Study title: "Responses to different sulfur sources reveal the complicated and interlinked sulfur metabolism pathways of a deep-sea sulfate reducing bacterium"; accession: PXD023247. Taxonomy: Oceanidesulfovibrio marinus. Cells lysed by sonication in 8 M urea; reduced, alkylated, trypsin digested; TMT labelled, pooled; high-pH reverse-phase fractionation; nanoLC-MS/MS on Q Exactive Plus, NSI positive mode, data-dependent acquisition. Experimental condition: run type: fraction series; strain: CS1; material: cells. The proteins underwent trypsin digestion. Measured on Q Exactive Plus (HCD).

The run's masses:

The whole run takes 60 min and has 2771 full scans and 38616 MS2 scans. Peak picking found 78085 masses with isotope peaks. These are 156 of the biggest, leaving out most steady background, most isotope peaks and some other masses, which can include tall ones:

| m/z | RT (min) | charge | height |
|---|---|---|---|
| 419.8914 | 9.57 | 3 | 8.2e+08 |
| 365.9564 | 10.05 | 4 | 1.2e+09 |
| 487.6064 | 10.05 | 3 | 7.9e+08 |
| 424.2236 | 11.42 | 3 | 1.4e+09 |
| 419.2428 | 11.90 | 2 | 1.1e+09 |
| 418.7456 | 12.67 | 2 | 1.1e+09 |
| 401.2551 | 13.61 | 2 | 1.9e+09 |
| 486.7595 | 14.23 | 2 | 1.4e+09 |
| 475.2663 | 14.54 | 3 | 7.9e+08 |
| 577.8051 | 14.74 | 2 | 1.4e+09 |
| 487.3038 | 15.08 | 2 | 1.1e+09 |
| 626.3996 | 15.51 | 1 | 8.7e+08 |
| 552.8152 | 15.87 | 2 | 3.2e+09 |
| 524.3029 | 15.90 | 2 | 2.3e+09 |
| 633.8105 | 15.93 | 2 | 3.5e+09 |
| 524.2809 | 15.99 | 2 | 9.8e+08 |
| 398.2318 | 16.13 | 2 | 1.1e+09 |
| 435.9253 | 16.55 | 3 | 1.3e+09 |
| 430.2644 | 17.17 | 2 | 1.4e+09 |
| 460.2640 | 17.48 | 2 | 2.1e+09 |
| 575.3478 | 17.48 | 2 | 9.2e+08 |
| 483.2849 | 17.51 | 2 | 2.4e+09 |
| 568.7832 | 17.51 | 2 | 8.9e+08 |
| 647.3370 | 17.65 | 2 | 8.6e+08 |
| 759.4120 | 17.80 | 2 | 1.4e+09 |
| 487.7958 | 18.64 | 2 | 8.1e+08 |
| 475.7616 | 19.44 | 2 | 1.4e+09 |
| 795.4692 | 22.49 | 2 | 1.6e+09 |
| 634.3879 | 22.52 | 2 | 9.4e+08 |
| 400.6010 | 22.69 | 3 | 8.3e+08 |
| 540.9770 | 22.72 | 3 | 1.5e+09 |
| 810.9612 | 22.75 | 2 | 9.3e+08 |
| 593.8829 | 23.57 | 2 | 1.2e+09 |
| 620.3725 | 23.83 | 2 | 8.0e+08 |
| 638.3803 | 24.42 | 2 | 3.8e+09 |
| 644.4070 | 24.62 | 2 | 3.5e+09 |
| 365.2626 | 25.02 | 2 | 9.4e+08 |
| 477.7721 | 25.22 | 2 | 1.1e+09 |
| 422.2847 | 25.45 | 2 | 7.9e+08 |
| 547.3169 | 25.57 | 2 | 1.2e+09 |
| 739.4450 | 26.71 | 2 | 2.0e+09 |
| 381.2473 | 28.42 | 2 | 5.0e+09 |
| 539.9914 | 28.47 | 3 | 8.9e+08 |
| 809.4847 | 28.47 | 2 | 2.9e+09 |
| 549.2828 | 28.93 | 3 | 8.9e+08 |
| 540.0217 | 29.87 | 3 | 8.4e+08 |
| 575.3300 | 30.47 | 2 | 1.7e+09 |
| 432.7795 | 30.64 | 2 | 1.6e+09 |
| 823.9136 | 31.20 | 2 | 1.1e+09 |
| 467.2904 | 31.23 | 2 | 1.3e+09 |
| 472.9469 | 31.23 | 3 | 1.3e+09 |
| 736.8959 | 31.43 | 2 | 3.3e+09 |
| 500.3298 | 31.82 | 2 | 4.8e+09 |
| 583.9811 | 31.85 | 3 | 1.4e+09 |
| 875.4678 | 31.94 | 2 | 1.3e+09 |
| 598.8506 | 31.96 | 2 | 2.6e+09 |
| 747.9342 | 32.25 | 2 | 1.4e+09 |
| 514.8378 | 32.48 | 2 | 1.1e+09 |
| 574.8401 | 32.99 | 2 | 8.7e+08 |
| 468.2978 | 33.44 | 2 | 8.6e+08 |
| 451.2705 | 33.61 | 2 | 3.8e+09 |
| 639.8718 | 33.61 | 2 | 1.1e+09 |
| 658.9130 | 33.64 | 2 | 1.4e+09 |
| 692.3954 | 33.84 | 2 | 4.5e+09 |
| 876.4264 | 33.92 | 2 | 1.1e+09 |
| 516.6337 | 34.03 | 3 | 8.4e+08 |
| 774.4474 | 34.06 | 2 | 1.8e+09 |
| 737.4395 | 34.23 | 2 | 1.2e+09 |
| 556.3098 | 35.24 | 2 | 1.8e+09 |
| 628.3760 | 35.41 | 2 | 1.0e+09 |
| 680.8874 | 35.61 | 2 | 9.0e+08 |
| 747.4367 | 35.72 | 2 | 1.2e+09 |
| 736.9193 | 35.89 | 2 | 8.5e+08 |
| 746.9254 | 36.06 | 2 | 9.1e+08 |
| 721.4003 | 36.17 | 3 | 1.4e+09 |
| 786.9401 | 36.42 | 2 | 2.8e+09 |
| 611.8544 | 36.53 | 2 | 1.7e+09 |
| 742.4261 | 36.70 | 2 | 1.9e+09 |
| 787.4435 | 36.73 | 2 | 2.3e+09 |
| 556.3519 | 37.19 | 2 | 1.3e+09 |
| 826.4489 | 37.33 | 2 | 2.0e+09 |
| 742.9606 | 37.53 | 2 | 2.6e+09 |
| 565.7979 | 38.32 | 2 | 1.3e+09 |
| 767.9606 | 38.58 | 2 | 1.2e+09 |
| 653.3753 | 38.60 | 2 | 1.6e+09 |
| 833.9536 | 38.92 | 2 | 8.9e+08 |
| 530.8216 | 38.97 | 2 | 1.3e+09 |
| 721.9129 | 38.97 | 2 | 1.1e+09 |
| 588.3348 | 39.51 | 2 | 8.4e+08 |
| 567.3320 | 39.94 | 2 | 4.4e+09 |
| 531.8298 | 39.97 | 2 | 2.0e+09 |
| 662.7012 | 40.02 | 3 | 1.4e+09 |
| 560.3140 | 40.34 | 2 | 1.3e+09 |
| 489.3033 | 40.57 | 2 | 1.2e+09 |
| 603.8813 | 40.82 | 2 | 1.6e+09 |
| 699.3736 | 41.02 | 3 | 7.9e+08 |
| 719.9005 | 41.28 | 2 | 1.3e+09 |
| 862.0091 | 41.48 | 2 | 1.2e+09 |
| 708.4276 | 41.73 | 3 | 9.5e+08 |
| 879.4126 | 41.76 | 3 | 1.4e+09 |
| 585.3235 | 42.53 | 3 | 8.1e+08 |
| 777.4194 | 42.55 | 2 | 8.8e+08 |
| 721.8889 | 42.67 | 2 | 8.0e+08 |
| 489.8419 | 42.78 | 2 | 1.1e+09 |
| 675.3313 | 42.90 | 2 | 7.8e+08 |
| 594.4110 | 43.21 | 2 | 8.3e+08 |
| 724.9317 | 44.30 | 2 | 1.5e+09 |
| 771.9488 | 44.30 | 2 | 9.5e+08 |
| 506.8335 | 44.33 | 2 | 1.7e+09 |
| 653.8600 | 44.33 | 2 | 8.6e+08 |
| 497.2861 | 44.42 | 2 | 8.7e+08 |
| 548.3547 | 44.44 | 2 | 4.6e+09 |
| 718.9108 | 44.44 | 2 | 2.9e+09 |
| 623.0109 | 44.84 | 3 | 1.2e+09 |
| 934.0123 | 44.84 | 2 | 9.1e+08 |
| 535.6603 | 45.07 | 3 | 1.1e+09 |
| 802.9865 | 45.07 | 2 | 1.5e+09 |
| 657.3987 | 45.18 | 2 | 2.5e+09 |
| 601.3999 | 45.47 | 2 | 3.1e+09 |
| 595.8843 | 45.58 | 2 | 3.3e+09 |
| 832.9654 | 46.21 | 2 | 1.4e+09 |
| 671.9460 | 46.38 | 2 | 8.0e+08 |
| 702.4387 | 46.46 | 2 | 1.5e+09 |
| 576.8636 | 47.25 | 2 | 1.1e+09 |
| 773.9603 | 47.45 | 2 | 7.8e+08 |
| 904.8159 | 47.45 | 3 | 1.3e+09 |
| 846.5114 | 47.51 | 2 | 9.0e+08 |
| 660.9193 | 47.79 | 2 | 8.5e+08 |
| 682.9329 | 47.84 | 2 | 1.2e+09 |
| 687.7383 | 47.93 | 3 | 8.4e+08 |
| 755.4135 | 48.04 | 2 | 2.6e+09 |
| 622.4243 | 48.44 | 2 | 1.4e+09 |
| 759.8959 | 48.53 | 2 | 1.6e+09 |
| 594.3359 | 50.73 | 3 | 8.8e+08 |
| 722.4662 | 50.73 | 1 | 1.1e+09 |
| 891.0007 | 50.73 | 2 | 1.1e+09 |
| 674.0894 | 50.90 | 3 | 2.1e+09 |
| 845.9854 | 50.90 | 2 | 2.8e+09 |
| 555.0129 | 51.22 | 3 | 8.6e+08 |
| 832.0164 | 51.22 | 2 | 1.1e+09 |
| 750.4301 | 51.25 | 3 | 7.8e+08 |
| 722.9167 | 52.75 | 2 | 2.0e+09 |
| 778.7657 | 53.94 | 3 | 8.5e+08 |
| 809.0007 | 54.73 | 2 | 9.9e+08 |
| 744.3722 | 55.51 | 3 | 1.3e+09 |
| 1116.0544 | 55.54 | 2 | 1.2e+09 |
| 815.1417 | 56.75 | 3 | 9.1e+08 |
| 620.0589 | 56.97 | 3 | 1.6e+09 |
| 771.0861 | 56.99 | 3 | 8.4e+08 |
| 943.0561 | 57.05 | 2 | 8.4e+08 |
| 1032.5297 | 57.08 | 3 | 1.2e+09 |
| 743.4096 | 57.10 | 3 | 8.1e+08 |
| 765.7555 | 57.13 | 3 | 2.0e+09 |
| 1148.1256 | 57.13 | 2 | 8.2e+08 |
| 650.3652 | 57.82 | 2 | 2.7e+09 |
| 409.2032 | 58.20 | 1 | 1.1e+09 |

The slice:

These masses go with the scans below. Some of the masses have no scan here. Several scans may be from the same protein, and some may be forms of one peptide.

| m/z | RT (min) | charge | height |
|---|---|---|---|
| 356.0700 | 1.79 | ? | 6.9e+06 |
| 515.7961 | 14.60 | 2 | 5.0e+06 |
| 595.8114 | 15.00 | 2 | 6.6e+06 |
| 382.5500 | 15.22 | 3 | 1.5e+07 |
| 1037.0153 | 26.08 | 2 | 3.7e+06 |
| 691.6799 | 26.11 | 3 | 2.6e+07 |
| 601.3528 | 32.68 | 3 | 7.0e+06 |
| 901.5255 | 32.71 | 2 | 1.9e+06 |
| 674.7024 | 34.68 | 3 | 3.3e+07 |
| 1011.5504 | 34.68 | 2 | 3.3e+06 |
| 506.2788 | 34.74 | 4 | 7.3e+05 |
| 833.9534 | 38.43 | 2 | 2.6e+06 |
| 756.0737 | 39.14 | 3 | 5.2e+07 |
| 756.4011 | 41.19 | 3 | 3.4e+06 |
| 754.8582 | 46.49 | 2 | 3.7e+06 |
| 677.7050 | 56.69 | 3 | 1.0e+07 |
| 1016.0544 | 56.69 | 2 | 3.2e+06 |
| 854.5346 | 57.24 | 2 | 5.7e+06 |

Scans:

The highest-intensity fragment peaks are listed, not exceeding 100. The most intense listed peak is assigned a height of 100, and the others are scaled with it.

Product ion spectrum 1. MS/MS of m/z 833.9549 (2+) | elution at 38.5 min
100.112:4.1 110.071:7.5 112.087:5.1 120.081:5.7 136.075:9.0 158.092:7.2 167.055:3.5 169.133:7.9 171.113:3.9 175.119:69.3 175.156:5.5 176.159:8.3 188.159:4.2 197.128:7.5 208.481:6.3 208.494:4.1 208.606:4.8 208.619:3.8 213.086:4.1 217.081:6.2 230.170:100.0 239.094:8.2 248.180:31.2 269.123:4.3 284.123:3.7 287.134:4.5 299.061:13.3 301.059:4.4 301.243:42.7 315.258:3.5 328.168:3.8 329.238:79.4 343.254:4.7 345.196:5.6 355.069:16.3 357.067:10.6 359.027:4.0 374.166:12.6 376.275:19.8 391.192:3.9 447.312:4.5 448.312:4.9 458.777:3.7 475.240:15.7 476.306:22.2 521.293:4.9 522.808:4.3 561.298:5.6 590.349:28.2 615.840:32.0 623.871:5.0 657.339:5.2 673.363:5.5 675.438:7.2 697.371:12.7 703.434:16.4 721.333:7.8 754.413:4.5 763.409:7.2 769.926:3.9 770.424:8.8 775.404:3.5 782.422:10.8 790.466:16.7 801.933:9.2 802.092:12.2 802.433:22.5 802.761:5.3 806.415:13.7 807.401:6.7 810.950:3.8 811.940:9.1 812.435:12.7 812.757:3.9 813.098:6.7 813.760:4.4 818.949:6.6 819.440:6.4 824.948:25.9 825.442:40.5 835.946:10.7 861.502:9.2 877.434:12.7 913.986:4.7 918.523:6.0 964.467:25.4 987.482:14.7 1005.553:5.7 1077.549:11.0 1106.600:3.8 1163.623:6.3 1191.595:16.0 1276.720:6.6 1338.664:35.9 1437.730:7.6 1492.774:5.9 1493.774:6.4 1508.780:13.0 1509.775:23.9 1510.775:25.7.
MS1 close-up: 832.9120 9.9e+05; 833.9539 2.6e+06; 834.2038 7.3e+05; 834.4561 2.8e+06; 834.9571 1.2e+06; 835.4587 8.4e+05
Sequence: [TMT6plex]-VFNLSAGSTGLSER [0.99]
Protein: Pyridine nucleotide-disulfide oxidoreductase (E8L03_03750, A0ABX6NCM5)
Assignments: y1 175.119; y3 391.192; y5 561.298; y9 877.434; y10 964.467; y11 1077.549; y12 1191.595; y13 1338.664; b1 329.238; b2 476.306; b3 590.349; b4 703.434; b5 790.466; b6 861.502; b7 918.523; b8 1005.553; b9 1106.600; b10 1163.623; b13 1492.774; y1-NH3 158.092; y2-NH3 287.134; y3-NH3 374.166; a1 301.243; a2 448.312; a4 675.438; precursor-H2O^2+ 824.948; precursor-NH3^2+ 825.442; internal GL 171.113; internal SE 217.081; imm(R-NH3) 112.087; imm(F) 120.081; cleaved tag 230.170; b13 isotope 1493.774

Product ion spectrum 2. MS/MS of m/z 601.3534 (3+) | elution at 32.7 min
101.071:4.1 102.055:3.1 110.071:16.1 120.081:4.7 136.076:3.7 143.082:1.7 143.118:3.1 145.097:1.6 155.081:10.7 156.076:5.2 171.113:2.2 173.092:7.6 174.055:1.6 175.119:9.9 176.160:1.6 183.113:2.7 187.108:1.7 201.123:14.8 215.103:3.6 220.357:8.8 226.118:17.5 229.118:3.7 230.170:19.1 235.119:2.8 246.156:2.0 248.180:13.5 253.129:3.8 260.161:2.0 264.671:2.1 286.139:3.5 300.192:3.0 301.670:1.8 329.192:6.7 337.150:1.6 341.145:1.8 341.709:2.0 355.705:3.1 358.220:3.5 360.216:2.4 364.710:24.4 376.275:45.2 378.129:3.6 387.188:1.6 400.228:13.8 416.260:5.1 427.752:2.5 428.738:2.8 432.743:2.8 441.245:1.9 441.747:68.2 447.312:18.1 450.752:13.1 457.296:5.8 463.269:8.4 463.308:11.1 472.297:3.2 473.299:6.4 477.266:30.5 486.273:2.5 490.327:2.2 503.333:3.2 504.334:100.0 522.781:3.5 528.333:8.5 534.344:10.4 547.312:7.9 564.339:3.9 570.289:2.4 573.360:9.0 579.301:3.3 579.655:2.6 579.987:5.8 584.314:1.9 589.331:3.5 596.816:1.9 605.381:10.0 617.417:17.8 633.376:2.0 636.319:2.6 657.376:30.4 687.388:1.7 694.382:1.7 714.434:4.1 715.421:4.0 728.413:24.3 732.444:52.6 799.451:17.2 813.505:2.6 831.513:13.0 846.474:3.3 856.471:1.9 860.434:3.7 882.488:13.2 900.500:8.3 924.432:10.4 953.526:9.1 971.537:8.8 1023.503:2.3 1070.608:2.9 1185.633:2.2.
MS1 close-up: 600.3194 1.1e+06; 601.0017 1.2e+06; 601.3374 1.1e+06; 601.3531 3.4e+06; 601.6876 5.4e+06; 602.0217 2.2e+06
Sequence: [TMT6plex]-QVAEAATAVN[Deamidated]LGAK[TMT6plex] [0.99]
Protein: Pyridine nucleotide-disulfide oxidoreductase (E8L03_03750, A0ABX6NCM5)
Assignments: y1 376.275; y2 447.312; y3 504.334; y4 617.417; y5 732.444; y6 831.513; y6^2+ 416.260; b2 457.296; b3 528.333; b4 657.376; b5 728.413; b6 799.451; b7 900.500; b8 971.537; b9 1070.608; b10 1185.633; y5-NH3 715.421; y10-H2O^2+ 564.339; b7-H2O 882.488; b8-H2O 953.526; internal AA 143.082; internal VA-CO 143.118; internal AT-CO 145.097; internal AT-H2O 155.081; internal VA 171.113; internal AT 173.092; internal VN[Deamidated]-CO 187.108; internal N[Deamidated]L-CO 201.123; internal VN[Deamidated] 215.103; internal N[Deamidated]L 229.118; internal AVN[Deamidated] 286.139; internal TAVN[Deamidated] 387.188; imm(Q) 101.071; imm(E) 102.055; cleaved tag 230.170

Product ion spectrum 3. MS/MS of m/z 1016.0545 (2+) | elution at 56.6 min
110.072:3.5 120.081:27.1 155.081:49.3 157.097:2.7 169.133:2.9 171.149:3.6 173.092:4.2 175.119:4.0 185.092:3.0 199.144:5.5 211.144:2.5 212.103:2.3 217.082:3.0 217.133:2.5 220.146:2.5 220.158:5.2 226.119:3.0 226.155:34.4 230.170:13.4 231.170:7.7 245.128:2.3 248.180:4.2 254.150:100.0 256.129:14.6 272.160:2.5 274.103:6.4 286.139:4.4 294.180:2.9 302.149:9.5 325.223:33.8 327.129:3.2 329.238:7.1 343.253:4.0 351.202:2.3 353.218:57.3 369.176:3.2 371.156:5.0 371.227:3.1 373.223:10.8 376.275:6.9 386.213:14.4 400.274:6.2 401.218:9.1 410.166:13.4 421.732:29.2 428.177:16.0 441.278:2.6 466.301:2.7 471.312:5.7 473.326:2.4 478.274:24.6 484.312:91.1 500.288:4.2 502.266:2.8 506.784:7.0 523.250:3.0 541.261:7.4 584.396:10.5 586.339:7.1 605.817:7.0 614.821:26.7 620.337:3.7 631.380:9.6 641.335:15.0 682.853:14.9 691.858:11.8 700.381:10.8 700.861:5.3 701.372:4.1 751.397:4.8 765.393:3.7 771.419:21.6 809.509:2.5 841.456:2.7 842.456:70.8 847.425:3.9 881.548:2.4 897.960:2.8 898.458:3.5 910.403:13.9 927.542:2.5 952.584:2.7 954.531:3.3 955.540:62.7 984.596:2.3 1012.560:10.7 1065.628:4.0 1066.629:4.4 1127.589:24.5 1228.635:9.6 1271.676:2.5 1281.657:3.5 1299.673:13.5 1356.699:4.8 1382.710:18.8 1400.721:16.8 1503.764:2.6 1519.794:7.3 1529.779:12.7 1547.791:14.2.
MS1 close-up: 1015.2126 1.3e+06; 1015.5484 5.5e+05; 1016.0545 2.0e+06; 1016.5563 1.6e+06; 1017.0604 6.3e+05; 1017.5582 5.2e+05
Sequence: [TMT6plex]-VAGENAAIGDTATFPGVVL [0.99]
Protein: Pyridine nucleotide-disulfide oxidoreductase (E8L03_03750, A0ABX6NCM5)
Assignments: y2 231.170; y5 484.312; y6 631.380; b1 329.238; b2 400.274; b4 586.339; b5 700.381; b6 771.419; b7 842.456; b8 955.540; b9 1012.560; b10 1127.589; b11 1228.635; b12 1299.673; b13 1400.721; b14 1547.791; b12-H2O 1281.657; b13-H2O 1382.710; b14-H2O 1529.779; a8 927.542; a12 1271.676; a14 1519.794; internal PGV 254.150; internal GDT 274.103; internal IGD 286.139; internal FPG 302.149; internal PGVV 353.218; internal FPGV 401.218; imm(F) 120.081; cleaved tag 230.170

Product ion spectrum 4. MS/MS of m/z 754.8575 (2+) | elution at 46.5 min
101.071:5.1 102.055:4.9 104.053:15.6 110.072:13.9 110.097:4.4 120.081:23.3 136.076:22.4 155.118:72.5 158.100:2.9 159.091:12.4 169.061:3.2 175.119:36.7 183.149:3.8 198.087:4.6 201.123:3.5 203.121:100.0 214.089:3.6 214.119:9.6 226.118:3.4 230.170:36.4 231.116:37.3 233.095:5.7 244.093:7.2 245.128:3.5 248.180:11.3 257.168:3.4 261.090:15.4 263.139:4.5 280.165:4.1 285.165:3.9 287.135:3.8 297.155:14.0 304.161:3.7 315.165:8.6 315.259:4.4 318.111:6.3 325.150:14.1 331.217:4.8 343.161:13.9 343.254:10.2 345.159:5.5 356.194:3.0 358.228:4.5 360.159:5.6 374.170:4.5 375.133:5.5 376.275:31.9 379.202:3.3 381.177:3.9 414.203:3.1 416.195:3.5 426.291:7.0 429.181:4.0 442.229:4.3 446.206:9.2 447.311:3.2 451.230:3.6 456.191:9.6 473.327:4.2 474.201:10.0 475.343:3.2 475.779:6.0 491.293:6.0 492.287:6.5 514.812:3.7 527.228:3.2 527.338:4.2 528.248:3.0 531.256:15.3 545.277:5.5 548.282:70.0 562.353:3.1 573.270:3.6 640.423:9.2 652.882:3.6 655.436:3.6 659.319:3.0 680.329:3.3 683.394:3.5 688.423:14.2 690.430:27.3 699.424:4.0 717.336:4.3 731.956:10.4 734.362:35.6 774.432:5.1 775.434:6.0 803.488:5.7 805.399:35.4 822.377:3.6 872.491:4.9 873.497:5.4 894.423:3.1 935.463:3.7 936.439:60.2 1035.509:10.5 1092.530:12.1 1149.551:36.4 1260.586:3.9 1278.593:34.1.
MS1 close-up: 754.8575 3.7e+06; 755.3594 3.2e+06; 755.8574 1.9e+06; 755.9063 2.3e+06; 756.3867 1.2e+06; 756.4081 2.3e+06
Sequence: VMEGGVMAWPFER [0.99]
Protein: Pyridine nucleotide-disulfide oxidoreductase (E8L03_03750, A0ABX6NCM5)
Assignments: y1 175.119; y2 304.161; y3 451.230; y4 548.282; y5 734.362; y6 805.399; y7 936.439; y8 1035.509; y9 1092.530; y10 1149.551; y11 1278.593; b2 231.116; b3 360.159; b5 474.201; b6 573.270; y2-NH3 287.135; y4-NH3 531.256; y5-NH3 717.336; y11-H2O 1260.586; b5-H2O 456.191; a2 203.121; a5 446.206; a6 545.277; internal GGV 214.119; internal ME-CO 233.095; internal EGG 244.093; internal PF 245.128; internal ME 261.090; internal MEG 318.111; internal EGGV 343.161; internal GGVM 345.159; internal PFE 374.170; internal MEGG 375.133; imm(E) 102.055; imm(M) 104.053; imm(F) 120.081; imm(W) 159.091

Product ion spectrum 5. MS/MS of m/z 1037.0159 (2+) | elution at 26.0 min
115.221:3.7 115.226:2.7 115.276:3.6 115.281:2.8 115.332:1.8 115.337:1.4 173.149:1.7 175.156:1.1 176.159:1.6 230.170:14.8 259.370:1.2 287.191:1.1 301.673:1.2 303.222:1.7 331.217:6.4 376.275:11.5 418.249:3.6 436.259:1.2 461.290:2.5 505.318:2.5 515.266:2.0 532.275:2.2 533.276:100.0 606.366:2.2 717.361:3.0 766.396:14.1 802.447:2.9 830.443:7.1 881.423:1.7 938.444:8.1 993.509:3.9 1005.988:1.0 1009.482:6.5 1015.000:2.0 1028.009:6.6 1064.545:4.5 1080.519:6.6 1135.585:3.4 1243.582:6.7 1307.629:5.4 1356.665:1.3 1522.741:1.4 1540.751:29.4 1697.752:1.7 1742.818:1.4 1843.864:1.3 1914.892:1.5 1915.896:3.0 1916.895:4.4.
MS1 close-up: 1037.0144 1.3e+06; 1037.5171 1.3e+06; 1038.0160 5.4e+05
Sequence: [TMT6plex]-TSDPSIYAAGDC[Carbamidomethyl]TEK[TMT6plex] [0.99]
Protein: Pyridine nucleotide-disulfide oxidoreductase (E8L03_03750, A0ABX6NCM5)
Assignments: y1 376.275; y2 505.318; y3 606.366; y4 766.396; y5 881.423; y6 938.444; y7 1009.482; y8 1080.519; y9 1243.582; y10 1356.665; y12 1540.751; y14 1742.818; b1 331.217; b2 418.249; b3 533.276; b5 717.361; b6 830.443; b7 993.509; b8 1064.545; b9 1135.585; b11 1307.629; b14 1697.752; y12-H2O 1522.741; b3-H2O 515.266; a1 303.222; a6 802.447; precursor-H2O^2+ 1028.009; internal PSIYA 532.275; cleaved tag 230.170

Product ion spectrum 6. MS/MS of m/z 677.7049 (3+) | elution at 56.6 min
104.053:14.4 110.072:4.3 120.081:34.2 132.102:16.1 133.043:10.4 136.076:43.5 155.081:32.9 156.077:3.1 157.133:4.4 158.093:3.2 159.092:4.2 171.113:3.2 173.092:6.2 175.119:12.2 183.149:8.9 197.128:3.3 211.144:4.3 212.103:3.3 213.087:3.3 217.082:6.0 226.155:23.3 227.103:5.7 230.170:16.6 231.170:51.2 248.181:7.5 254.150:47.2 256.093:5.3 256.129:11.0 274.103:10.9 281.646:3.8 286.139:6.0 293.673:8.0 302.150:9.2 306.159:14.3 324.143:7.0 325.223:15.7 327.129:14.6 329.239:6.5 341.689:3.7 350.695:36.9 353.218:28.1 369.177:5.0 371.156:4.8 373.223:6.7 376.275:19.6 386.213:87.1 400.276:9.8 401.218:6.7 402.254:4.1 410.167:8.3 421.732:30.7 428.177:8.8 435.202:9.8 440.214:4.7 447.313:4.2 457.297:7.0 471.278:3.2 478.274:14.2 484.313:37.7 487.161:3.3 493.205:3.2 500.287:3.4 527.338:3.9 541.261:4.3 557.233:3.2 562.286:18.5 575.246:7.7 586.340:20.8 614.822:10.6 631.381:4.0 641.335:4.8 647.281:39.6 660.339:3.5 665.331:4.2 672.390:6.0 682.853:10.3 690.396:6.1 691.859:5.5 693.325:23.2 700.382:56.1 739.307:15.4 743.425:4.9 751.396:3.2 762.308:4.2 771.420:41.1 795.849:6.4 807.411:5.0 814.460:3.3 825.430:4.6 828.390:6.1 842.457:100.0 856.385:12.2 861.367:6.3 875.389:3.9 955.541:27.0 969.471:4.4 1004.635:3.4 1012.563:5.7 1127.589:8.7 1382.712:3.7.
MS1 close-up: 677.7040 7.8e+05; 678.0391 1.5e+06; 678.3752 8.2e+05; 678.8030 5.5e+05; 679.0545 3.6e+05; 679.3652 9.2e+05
The same neutral mass as scan 3, at another charge and at about the same time. Recurring here: scan 3's b6, b7, b8, b9, b10, y2, y5 and y6.
Sequence: [TMT6plex]-VAGENAAIGDTATFPGVVL [0.99]
Protein: Pyridine nucleotide-disulfide oxidoreductase (E8L03_03750, A0ABX6NCM5)
Assignments: y1 132.102; y2 231.170; y5 484.313; y6 631.381; b1 329.239; b2 400.276; b3 457.297; b4 586.340; b5 700.382; b6 771.420; b7 842.457; b8 955.541; b9 1012.563; b10 1127.589; b7-NH3 825.430; b13-H2O 1382.712; a5 672.390; a6 743.425; a7 814.460; internal PGV 254.150; internal GDT-H2O 256.093; internal GDT 274.103; internal IGD 286.139; internal FPG 302.150; internal PGVV 353.218; internal FPGV 401.218; imm(F) 120.081; cleaved tag 230.170

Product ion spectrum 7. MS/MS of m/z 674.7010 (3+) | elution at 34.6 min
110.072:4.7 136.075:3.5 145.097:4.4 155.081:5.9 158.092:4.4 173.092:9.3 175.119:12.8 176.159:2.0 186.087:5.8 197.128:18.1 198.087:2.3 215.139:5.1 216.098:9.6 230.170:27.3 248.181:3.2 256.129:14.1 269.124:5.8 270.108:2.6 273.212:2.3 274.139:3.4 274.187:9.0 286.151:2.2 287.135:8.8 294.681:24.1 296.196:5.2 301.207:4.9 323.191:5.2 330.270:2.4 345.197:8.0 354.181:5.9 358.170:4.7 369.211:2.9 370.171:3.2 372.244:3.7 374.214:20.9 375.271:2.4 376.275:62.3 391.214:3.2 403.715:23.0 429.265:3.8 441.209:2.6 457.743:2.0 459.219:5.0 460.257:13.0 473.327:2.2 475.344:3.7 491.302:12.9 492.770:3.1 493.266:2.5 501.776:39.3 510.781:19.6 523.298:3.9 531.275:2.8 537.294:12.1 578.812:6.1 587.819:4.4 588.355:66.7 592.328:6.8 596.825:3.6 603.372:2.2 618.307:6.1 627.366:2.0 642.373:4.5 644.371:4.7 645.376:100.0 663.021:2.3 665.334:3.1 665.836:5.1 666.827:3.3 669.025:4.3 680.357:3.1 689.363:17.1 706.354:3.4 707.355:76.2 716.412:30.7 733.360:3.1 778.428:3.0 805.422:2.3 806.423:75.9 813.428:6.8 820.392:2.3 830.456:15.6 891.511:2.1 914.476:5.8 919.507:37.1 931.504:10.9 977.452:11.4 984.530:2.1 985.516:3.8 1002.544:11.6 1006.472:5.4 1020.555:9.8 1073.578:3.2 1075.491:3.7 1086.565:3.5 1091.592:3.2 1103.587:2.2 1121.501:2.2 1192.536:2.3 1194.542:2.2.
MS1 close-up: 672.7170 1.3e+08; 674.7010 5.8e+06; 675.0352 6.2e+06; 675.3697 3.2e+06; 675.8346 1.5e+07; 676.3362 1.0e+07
Sequence: [TMT6plex]-AAGYDVLTATNAGPDK[TMT6plex] [0.99]
Protein: Pyridine nucleotide-disulfide oxidoreductase (E8L03_03750, A0ABX6NCM5)
Assignments: y1 376.275; y2 491.302; y3 588.355; y3^2+ 294.681; y4 645.376; y4^2+ 323.191; y5 716.412; y6 830.456; y7 931.504; y8 1002.544; y8^2+ 501.776; y9 1103.587; b1 301.207; b2 372.244; b3 429.265; b4 592.328; b5 707.355; b6 806.423; b7 919.507; b8 1020.555; b9 1091.592; y4-H2O 627.366; y6-NH3 813.428; y7-NH3 914.476; y7-NH3^2+ 457.743; y8-H2O 984.530; y8-NH3 985.516; y8-H2O^2+ 492.770; y8-NH3^2+ 493.266; y9-NH3 1086.565; b9-H2O 1073.578; a1 273.212; a6 778.428; a7 891.511; precursor-NH3^3+ 669.025; internal TA-CO 145.097; internal GP 155.081; internal NA-CO 158.092; internal TA 173.092; internal NA 186.087; internal LT-H2O 197.128; internal TN-H2O 198.087; internal LT 215.139; internal TN 216.098; internal TAT-H2O 256.129; internal ATN-H2O 269.124; internal GPD 270.108; internal TAT 274.139; internal ATN 287.135; internal ATNA 358.170; imm(Y) 136.075; cleaved tag 230.170

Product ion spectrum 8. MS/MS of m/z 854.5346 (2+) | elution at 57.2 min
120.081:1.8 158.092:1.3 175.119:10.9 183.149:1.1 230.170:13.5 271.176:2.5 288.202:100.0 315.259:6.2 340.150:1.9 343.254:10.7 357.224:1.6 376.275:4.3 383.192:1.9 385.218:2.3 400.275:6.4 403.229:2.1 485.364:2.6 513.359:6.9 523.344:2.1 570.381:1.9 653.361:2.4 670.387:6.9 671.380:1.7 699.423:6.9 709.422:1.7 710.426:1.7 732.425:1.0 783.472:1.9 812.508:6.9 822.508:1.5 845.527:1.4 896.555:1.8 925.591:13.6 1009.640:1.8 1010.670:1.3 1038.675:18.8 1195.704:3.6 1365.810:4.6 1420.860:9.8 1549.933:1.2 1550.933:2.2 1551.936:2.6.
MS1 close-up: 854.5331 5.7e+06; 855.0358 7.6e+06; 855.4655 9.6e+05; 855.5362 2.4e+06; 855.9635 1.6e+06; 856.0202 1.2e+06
Sequence: [TMT6plex]-IGIGEILIPLGN[Deamidated]LR [0.99]
Protein: Pyridine nucleotide-disulfide oxidoreductase (E8L03_03750, A0ABX6NCM5)
Assignments: y1 175.119; y2 288.202; y3 403.229; y6 670.387; y7 783.472; y8 896.555; y9 1009.640; y11 1195.704; y13 1365.810; b1 343.254; b2 400.275; b3 513.359; b4 570.381; b5 699.423; b6 812.508; b7 925.591; b8 1038.675; b12 1420.860; y1-NH3 158.092; y2-NH3 271.176; y3-H2O 385.218; y6-NH3 653.361; a1 315.259; a3 485.364; precursor-H2O^2+ 845.527; internal PLGN[Deamidated] 383.192; cleaved tag 230.170

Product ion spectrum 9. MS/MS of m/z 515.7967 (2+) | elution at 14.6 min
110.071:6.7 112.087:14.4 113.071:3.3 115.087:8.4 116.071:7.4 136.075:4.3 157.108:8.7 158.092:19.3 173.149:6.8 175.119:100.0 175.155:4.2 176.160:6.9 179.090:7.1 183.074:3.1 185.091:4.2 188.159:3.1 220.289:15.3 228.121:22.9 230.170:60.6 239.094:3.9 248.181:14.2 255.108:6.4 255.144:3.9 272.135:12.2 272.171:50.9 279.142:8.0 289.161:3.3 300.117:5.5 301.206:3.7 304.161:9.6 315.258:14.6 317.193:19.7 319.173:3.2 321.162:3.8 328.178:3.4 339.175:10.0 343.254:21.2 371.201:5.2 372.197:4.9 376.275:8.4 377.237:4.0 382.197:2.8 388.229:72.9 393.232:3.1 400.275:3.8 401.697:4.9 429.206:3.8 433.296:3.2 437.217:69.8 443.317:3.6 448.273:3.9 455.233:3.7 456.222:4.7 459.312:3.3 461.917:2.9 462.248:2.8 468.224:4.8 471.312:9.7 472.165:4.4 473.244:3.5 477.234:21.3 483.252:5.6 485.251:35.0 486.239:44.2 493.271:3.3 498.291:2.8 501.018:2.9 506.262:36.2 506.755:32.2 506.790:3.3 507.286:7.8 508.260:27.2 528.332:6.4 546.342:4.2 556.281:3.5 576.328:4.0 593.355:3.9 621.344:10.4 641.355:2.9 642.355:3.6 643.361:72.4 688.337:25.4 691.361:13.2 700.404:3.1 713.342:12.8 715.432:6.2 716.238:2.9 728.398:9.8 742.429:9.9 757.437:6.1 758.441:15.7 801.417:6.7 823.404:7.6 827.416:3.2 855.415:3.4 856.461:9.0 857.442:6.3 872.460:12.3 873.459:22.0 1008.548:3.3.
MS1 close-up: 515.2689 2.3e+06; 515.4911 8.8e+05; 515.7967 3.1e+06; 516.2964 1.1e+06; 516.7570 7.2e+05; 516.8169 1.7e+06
Sequence: [TMT6plex]-IGAGDVNR [0.99]
Protein: Pyridine nucleotide-disulfide oxidoreductase (E8L03_03750, A0ABX6NCM5)
Assignments: y1 175.119; y2 289.161; y3 388.229; y7 688.337; b1 343.254; b2 400.275; b3 471.312; b4 528.332; b5 643.361; b6 742.429; y1-H2O 157.108; y1-NH3 158.092; y2-NH3 272.135; y3-NH3 371.201; a1 315.258; a3 443.317; precursor-H2O^2+ 506.790; precursor-NH3^2+ 507.286; imm(R-NH3) 112.087; cleaved tag 230.170

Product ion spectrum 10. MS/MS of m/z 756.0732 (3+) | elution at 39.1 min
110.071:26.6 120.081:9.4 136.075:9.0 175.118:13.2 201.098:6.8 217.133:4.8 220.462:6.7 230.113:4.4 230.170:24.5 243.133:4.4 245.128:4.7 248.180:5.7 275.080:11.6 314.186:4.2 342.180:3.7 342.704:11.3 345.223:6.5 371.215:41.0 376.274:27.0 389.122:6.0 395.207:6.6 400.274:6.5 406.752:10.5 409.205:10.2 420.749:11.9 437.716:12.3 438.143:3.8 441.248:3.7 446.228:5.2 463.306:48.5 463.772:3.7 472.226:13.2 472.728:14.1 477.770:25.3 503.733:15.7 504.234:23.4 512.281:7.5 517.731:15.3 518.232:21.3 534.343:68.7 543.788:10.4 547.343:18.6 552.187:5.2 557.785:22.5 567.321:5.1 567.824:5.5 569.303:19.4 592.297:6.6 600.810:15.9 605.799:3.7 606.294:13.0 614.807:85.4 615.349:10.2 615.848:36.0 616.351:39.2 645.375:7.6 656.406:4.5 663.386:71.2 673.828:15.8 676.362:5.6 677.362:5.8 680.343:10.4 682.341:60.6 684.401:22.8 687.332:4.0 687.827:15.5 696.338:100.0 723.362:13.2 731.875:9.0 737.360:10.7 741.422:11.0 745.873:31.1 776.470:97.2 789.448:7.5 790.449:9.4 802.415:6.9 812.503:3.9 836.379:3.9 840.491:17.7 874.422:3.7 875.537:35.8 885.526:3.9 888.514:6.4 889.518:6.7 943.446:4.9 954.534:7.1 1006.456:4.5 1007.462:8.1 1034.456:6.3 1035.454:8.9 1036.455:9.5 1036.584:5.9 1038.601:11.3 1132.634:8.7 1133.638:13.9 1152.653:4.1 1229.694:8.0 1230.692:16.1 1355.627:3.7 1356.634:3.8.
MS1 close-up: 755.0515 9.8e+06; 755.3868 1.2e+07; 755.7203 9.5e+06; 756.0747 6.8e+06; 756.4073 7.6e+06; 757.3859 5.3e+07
Sequence: [TMT6plex]-GLFHGVNC[Carbamidomethyl]NYVLEASK[TMT6plex] [0.99]
Protein: Pyridine nucleotide-disulfide oxidoreductase (E8L03_03750, A0ABX6NCM5)
Assignments: y1 376.274; y2 463.306; y3 534.343; y4 663.386; y5 776.470; y6 875.537; y7 1038.601; y8 1152.653; b2 400.274; b3 547.343; b4 684.401; b4^2+ 342.704; b5 741.422; b5^2+ 371.215; b6 840.491; b6^2+ 420.749; b7 954.534; b7^2+ 477.770; b8^2+ 557.785; b9^2+ 614.807; b10^2+ 696.338; b11^2+ 745.873; b12^2+ 802.415; y4-H2O 645.375; y8-H2O^2+ 567.824; b9-H2O^2+ 605.799; b9-NH3^2+ 606.294; b10-H2O^2+ 687.332; b10-NH3^2+ 687.827; b11-NH3^2+ 737.360; a4 656.406; internal LE 243.133; internal NC[Carbamidomethyl] 275.080; internal NC[Carbamidomethyl]N 389.122; internal C[Carbamidomethyl]NY 438.143; internal NC[Carbamidomethyl]NY 552.187; imm(H) 110.071; imm(F) 120.081; imm(Y) 136.075; cleaved tag 230.170
Probably mixed in: [TMT6plex]-YEGTHGC[Carbamidomethyl]PPFVLTTEGLR, charge 3, m/z 755.05; its peaks: y1 175.118; y3 345.223; y6 676.362; b4 680.343; y7 789.448; b6 874.422; y8 888.514; b7 1034.456; y10 1132.634

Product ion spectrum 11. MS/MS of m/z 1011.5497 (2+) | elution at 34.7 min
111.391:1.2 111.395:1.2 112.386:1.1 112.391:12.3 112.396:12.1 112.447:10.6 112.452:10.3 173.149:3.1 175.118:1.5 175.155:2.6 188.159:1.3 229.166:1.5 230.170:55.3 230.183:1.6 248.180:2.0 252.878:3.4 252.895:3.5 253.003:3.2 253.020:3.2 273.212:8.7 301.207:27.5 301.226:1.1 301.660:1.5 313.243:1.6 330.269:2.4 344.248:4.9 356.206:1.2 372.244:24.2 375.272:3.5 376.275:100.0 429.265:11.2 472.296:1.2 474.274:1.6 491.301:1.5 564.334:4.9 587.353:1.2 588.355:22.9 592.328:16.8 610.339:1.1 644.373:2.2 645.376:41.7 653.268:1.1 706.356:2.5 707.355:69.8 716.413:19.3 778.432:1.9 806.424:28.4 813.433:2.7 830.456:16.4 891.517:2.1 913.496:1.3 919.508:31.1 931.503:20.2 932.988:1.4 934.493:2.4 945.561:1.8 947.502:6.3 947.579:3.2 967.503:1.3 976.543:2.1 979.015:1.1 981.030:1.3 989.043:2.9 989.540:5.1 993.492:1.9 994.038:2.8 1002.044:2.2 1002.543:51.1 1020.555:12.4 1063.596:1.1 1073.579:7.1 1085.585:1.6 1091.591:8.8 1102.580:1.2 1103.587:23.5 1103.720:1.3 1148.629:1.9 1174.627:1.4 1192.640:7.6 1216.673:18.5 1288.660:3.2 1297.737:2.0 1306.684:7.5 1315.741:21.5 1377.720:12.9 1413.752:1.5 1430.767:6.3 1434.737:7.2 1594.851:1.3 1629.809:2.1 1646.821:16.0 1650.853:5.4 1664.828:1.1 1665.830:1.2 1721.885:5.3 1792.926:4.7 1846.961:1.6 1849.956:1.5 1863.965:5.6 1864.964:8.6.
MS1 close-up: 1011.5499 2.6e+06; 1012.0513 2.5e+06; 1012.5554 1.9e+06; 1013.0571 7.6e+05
The same neutral mass as scan 7, in a different charge state and at about the same time. Shared peaks include scan 7's y2, y3, y4, y5, y6, y7, y8 and y9.
Sequence: [TMT6plex]-AAGYDVLTATNAGPDK[TMT6plex] [0.99]
Protein: Pyridine nucleotide-disulfide oxidoreductase (E8L03_03750, A0ABX6NCM5)
Assignments: y1 376.275; y2 491.301; y3 588.355; y4 645.376; y5 716.413; y6 830.456; y7 931.503; y8 1002.543; y9 1103.587; y10 1216.673; y11 1315.741; y12 1430.767; y14 1650.853; y15 1721.885; b1 301.207; b2 372.244; b3 429.265; b4 592.328; b5 707.355; b6 806.424; b7 919.508; b8 1020.555; b9 1091.591; b10 1192.640; b11 1306.684; b12 1377.720; b13 1434.737; b15 1646.821; y2-NH3 474.274; y6-NH3 813.433; y7-H2O 913.496; y9-H2O 1085.585; y11-H2O 1297.737; y12-NH3 1413.752; b9-H2O 1073.579; b10-H2O 1174.627; b11-H2O 1288.660; a1 273.212; a2 344.248; a4 564.334; a6 778.432; a7 891.517; a9 1063.596; cleaved tag 230.170

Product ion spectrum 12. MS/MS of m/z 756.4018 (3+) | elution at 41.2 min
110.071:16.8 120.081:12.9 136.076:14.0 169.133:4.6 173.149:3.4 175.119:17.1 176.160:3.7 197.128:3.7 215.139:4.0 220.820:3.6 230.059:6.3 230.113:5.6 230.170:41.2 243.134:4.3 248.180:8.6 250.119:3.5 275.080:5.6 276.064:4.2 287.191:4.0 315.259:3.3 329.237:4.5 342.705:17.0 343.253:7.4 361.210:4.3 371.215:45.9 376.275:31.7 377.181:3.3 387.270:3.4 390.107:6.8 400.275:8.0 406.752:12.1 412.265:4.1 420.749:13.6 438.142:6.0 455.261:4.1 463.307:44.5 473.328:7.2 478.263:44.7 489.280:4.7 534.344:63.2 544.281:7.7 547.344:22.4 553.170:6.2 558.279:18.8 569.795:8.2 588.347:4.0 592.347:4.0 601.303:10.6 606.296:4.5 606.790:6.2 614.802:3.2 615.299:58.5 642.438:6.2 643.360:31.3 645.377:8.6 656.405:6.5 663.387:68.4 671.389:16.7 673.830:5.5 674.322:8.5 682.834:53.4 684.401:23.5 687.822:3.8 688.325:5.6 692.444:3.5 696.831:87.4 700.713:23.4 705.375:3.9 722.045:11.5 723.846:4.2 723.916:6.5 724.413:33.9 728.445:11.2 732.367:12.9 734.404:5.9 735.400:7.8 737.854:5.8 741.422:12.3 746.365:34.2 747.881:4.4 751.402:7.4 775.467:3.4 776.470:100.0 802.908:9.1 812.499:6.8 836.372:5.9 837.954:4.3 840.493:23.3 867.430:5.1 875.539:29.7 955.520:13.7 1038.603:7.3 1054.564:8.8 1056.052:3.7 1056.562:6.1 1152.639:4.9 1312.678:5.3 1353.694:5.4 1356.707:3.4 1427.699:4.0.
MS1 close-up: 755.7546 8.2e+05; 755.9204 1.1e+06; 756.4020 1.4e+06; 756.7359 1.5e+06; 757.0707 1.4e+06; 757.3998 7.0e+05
Compared with scan 10, this peptide measures about 0.99 Da heavier. The peaks in common include that scan's y1, y2, y3, y4, y5, y6, y7 and y8. Moved by the same mass, divided by the ion's charge: that scan's b7 to 955.520, b7^2+ to 478.263, b8^2+ to 558.279, b9^2+ to 615.299, b10^2+ to 696.831.
Sequence: [TMT6plex]-GLFHGVN[Deamidated]C[Carbamidomethyl]NYVLEASK[TMT6plex] [0.99]
Protein: Pyridine nucleotide-disulfide oxidoreductase (E8L03_03750, A0ABX6NCM5)
Assignments: y1 376.275; y2 463.307; y3 534.344; y4 663.387; y5 776.470; y6 875.539; y7 1038.603; y8 1152.639; y9 1312.678; y10 1427.699; b1 287.191; b2 400.275; b3 547.344; b4 684.401; b4^2+ 342.705; b5 741.422; b5^2+ 371.215; b6 840.493; b6^2+ 420.749; b7 955.520; b7^2+ 478.263; b8^2+ 558.279; b9^2+ 615.299; b10^2+ 696.831; b11^2+ 746.365; b12^2+ 802.908; b13^2+ 867.430; y4-H2O 645.377; b9-H2O^2+ 606.296; b9-NH3^2+ 606.790; b10-H2O^2+ 687.822; b10-NH3^2+ 688.325; b11-NH3^2+ 737.854; a4 656.405; a6 812.499; internal LE-CO 215.139; internal LE 243.134; internal C[Carbamidomethyl]N 275.080; internal N[Deamidated]C[Carbamidomethyl] 276.064; internal NYV 377.181; internal N[Deamidated]C[Carbamidomethyl]N 390.107; internal C[Carbamidomethyl]NY 438.142; internal N[Deamidated]C[Carbamidomethyl]NY 553.170; imm(H) 110.071; imm(F) 120.081; imm(Y) 136.076; cleaved tag 230.170

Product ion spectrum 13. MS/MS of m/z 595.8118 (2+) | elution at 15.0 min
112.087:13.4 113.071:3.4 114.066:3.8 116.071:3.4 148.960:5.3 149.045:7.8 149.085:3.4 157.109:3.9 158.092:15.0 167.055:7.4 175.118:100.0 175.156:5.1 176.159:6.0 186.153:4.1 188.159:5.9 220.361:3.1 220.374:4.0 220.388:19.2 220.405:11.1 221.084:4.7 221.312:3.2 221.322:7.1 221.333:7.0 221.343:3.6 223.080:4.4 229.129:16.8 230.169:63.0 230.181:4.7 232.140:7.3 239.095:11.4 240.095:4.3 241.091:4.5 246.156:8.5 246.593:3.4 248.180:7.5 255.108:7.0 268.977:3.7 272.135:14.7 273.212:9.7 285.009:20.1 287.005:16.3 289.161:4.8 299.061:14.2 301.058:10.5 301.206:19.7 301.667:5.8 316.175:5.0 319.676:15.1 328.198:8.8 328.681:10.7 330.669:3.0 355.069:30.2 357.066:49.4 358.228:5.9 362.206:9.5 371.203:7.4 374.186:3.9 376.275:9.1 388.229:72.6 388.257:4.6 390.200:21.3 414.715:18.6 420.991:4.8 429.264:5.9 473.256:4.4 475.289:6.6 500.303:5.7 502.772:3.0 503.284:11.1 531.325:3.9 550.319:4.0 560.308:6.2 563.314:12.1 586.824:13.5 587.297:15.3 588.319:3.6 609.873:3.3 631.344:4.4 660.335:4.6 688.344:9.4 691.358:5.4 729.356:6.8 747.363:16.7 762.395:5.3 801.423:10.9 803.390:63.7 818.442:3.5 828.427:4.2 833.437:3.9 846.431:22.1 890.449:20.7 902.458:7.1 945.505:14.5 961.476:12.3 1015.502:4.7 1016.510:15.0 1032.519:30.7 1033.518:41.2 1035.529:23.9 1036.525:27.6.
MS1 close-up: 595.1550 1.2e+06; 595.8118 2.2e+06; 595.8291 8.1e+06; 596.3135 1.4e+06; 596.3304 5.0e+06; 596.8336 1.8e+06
Compared with scan 9, the neutral mass is about 160.03 Da heavier. The peaks in common include that scan's y1, y2 and y3. Shifted by that mass: that scan's b1 to 503.284 (b2 here), b2 to 560.308 (b3 here), b3 to 631.344 (b4 here), b5 to 803.390 (b6 here), b6 to 902.458 (b7 here).
Sequence: [TMT6plex]-C[Carbamidomethyl]IGAGDVNR [0.99]
Protein: Pyridine nucleotide-disulfide oxidoreductase (E8L03_03750, A0ABX6NCM5)
Assignments: y1 175.118; y2 289.161; y3 388.229; y8 801.423; b1 390.200; b2 503.284; b3 560.308; b4 631.344; b6 803.390; b7 902.458; b8 1016.510; y1-H2O 157.109; y1-NH3 158.092; y2-NH3 272.135; y3-NH3 371.203; a1 362.206; a2 475.289; precursor-NH3^2+ 587.297; imm(R-NH3) 112.087; cleaved tag 230.169

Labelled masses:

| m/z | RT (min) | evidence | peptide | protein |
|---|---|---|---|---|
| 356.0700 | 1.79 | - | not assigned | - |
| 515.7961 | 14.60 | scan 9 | [TMT6plex]-IGAGDVNR | Pyridine nucleotide-disulfide oxidoreductase (A0ABX6NCM5) |
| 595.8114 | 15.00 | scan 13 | [TMT6plex]-C[Carbamidomethyl]IGAGDVNR | Pyridine nucleotide-disulfide oxidoreductase (A0ABX6NCM5) |
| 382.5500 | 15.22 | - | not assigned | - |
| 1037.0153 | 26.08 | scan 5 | [TMT6plex]-TSDPSIYAAGDC[Carbamidomethyl]TEK[TMT6plex] | Pyridine nucleotide-disulfide oxidoreductase (A0ABX6NCM5) |
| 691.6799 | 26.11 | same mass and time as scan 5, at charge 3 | [TMT6plex]-TSDPSIYAAGDC[Carbamidomethyl]TEK[TMT6plex] | Pyridine nucleotide-disulfide oxidoreductase (A0ABX6NCM5) |
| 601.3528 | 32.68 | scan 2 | [TMT6plex]-QVAEAATAVN[Deamidated]LGAK[TMT6plex] | Pyridine nucleotide-disulfide oxidoreductase (A0ABX6NCM5) |
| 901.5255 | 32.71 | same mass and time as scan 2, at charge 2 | [TMT6plex]-QVAEAATAVN[Deamidated]LGAK[TMT6plex] | Pyridine nucleotide-disulfide oxidoreductase (A0ABX6NCM5) |
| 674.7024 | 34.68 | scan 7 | [TMT6plex]-AAGYDVLTATNAGPDK[TMT6plex] | Pyridine nucleotide-disulfide oxidoreductase (A0ABX6NCM5) |
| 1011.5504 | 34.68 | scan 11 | [TMT6plex]-AAGYDVLTATNAGPDK[TMT6plex] | Pyridine nucleotide-disulfide oxidoreductase (A0ABX6NCM5) |
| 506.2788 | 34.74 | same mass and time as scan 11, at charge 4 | [TMT6plex]-AAGYDVLTATNAGPDK[TMT6plex] | Pyridine nucleotide-disulfide oxidoreductase (A0ABX6NCM5) |
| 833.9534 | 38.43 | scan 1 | [TMT6plex]-VFNLSAGSTGLSER | Pyridine nucleotide-disulfide oxidoreductase (A0ABX6NCM5) |
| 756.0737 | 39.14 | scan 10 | [TMT6plex]-GLFHGVNC[Carbamidomethyl]NYVLEASK[TMT6plex] | Pyridine nucleotide-disulfide oxidoreductase (A0ABX6NCM5) |
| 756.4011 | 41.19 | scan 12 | [TMT6plex]-GLFHGVN[Deamidated]C[Carbamidomethyl]NYVLEASK[TMT6plex] | Pyridine nucleotide-disulfide oxidoreductase (A0ABX6NCM5) |
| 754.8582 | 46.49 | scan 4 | VMEGGVMAWPFER | Pyridine nucleotide-disulfide oxidoreductase (A0ABX6NCM5) |
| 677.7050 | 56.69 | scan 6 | [TMT6plex]-VAGENAAIGDTATFPGVVL | Pyridine nucleotide-disulfide oxidoreductase (A0ABX6NCM5) |
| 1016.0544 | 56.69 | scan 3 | [TMT6plex]-VAGENAAIGDTATFPGVVL | Pyridine nucleotide-disulfide oxidoreductase (A0ABX6NCM5) |
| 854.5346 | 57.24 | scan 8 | [TMT6plex]-IGIGEILIPLGN[Deamidated]LR | Pyridine nucleotide-disulfide oxidoreductase (A0ABX6NCM5) |

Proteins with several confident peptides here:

- Scans 1, 2, 3, 4, 5, 6, 7, 8, 9, 10, 11, 12 and 13: 10 peptides of Pyridine nucleotide-disulfide oxidoreductase (E8L03_03750, A0ABX6NCM5). These scans cover residues 283-297, 320-338, 344-357, 361-376, 403-425, 460-475, 496-509 and 550-562 of its 564 residues.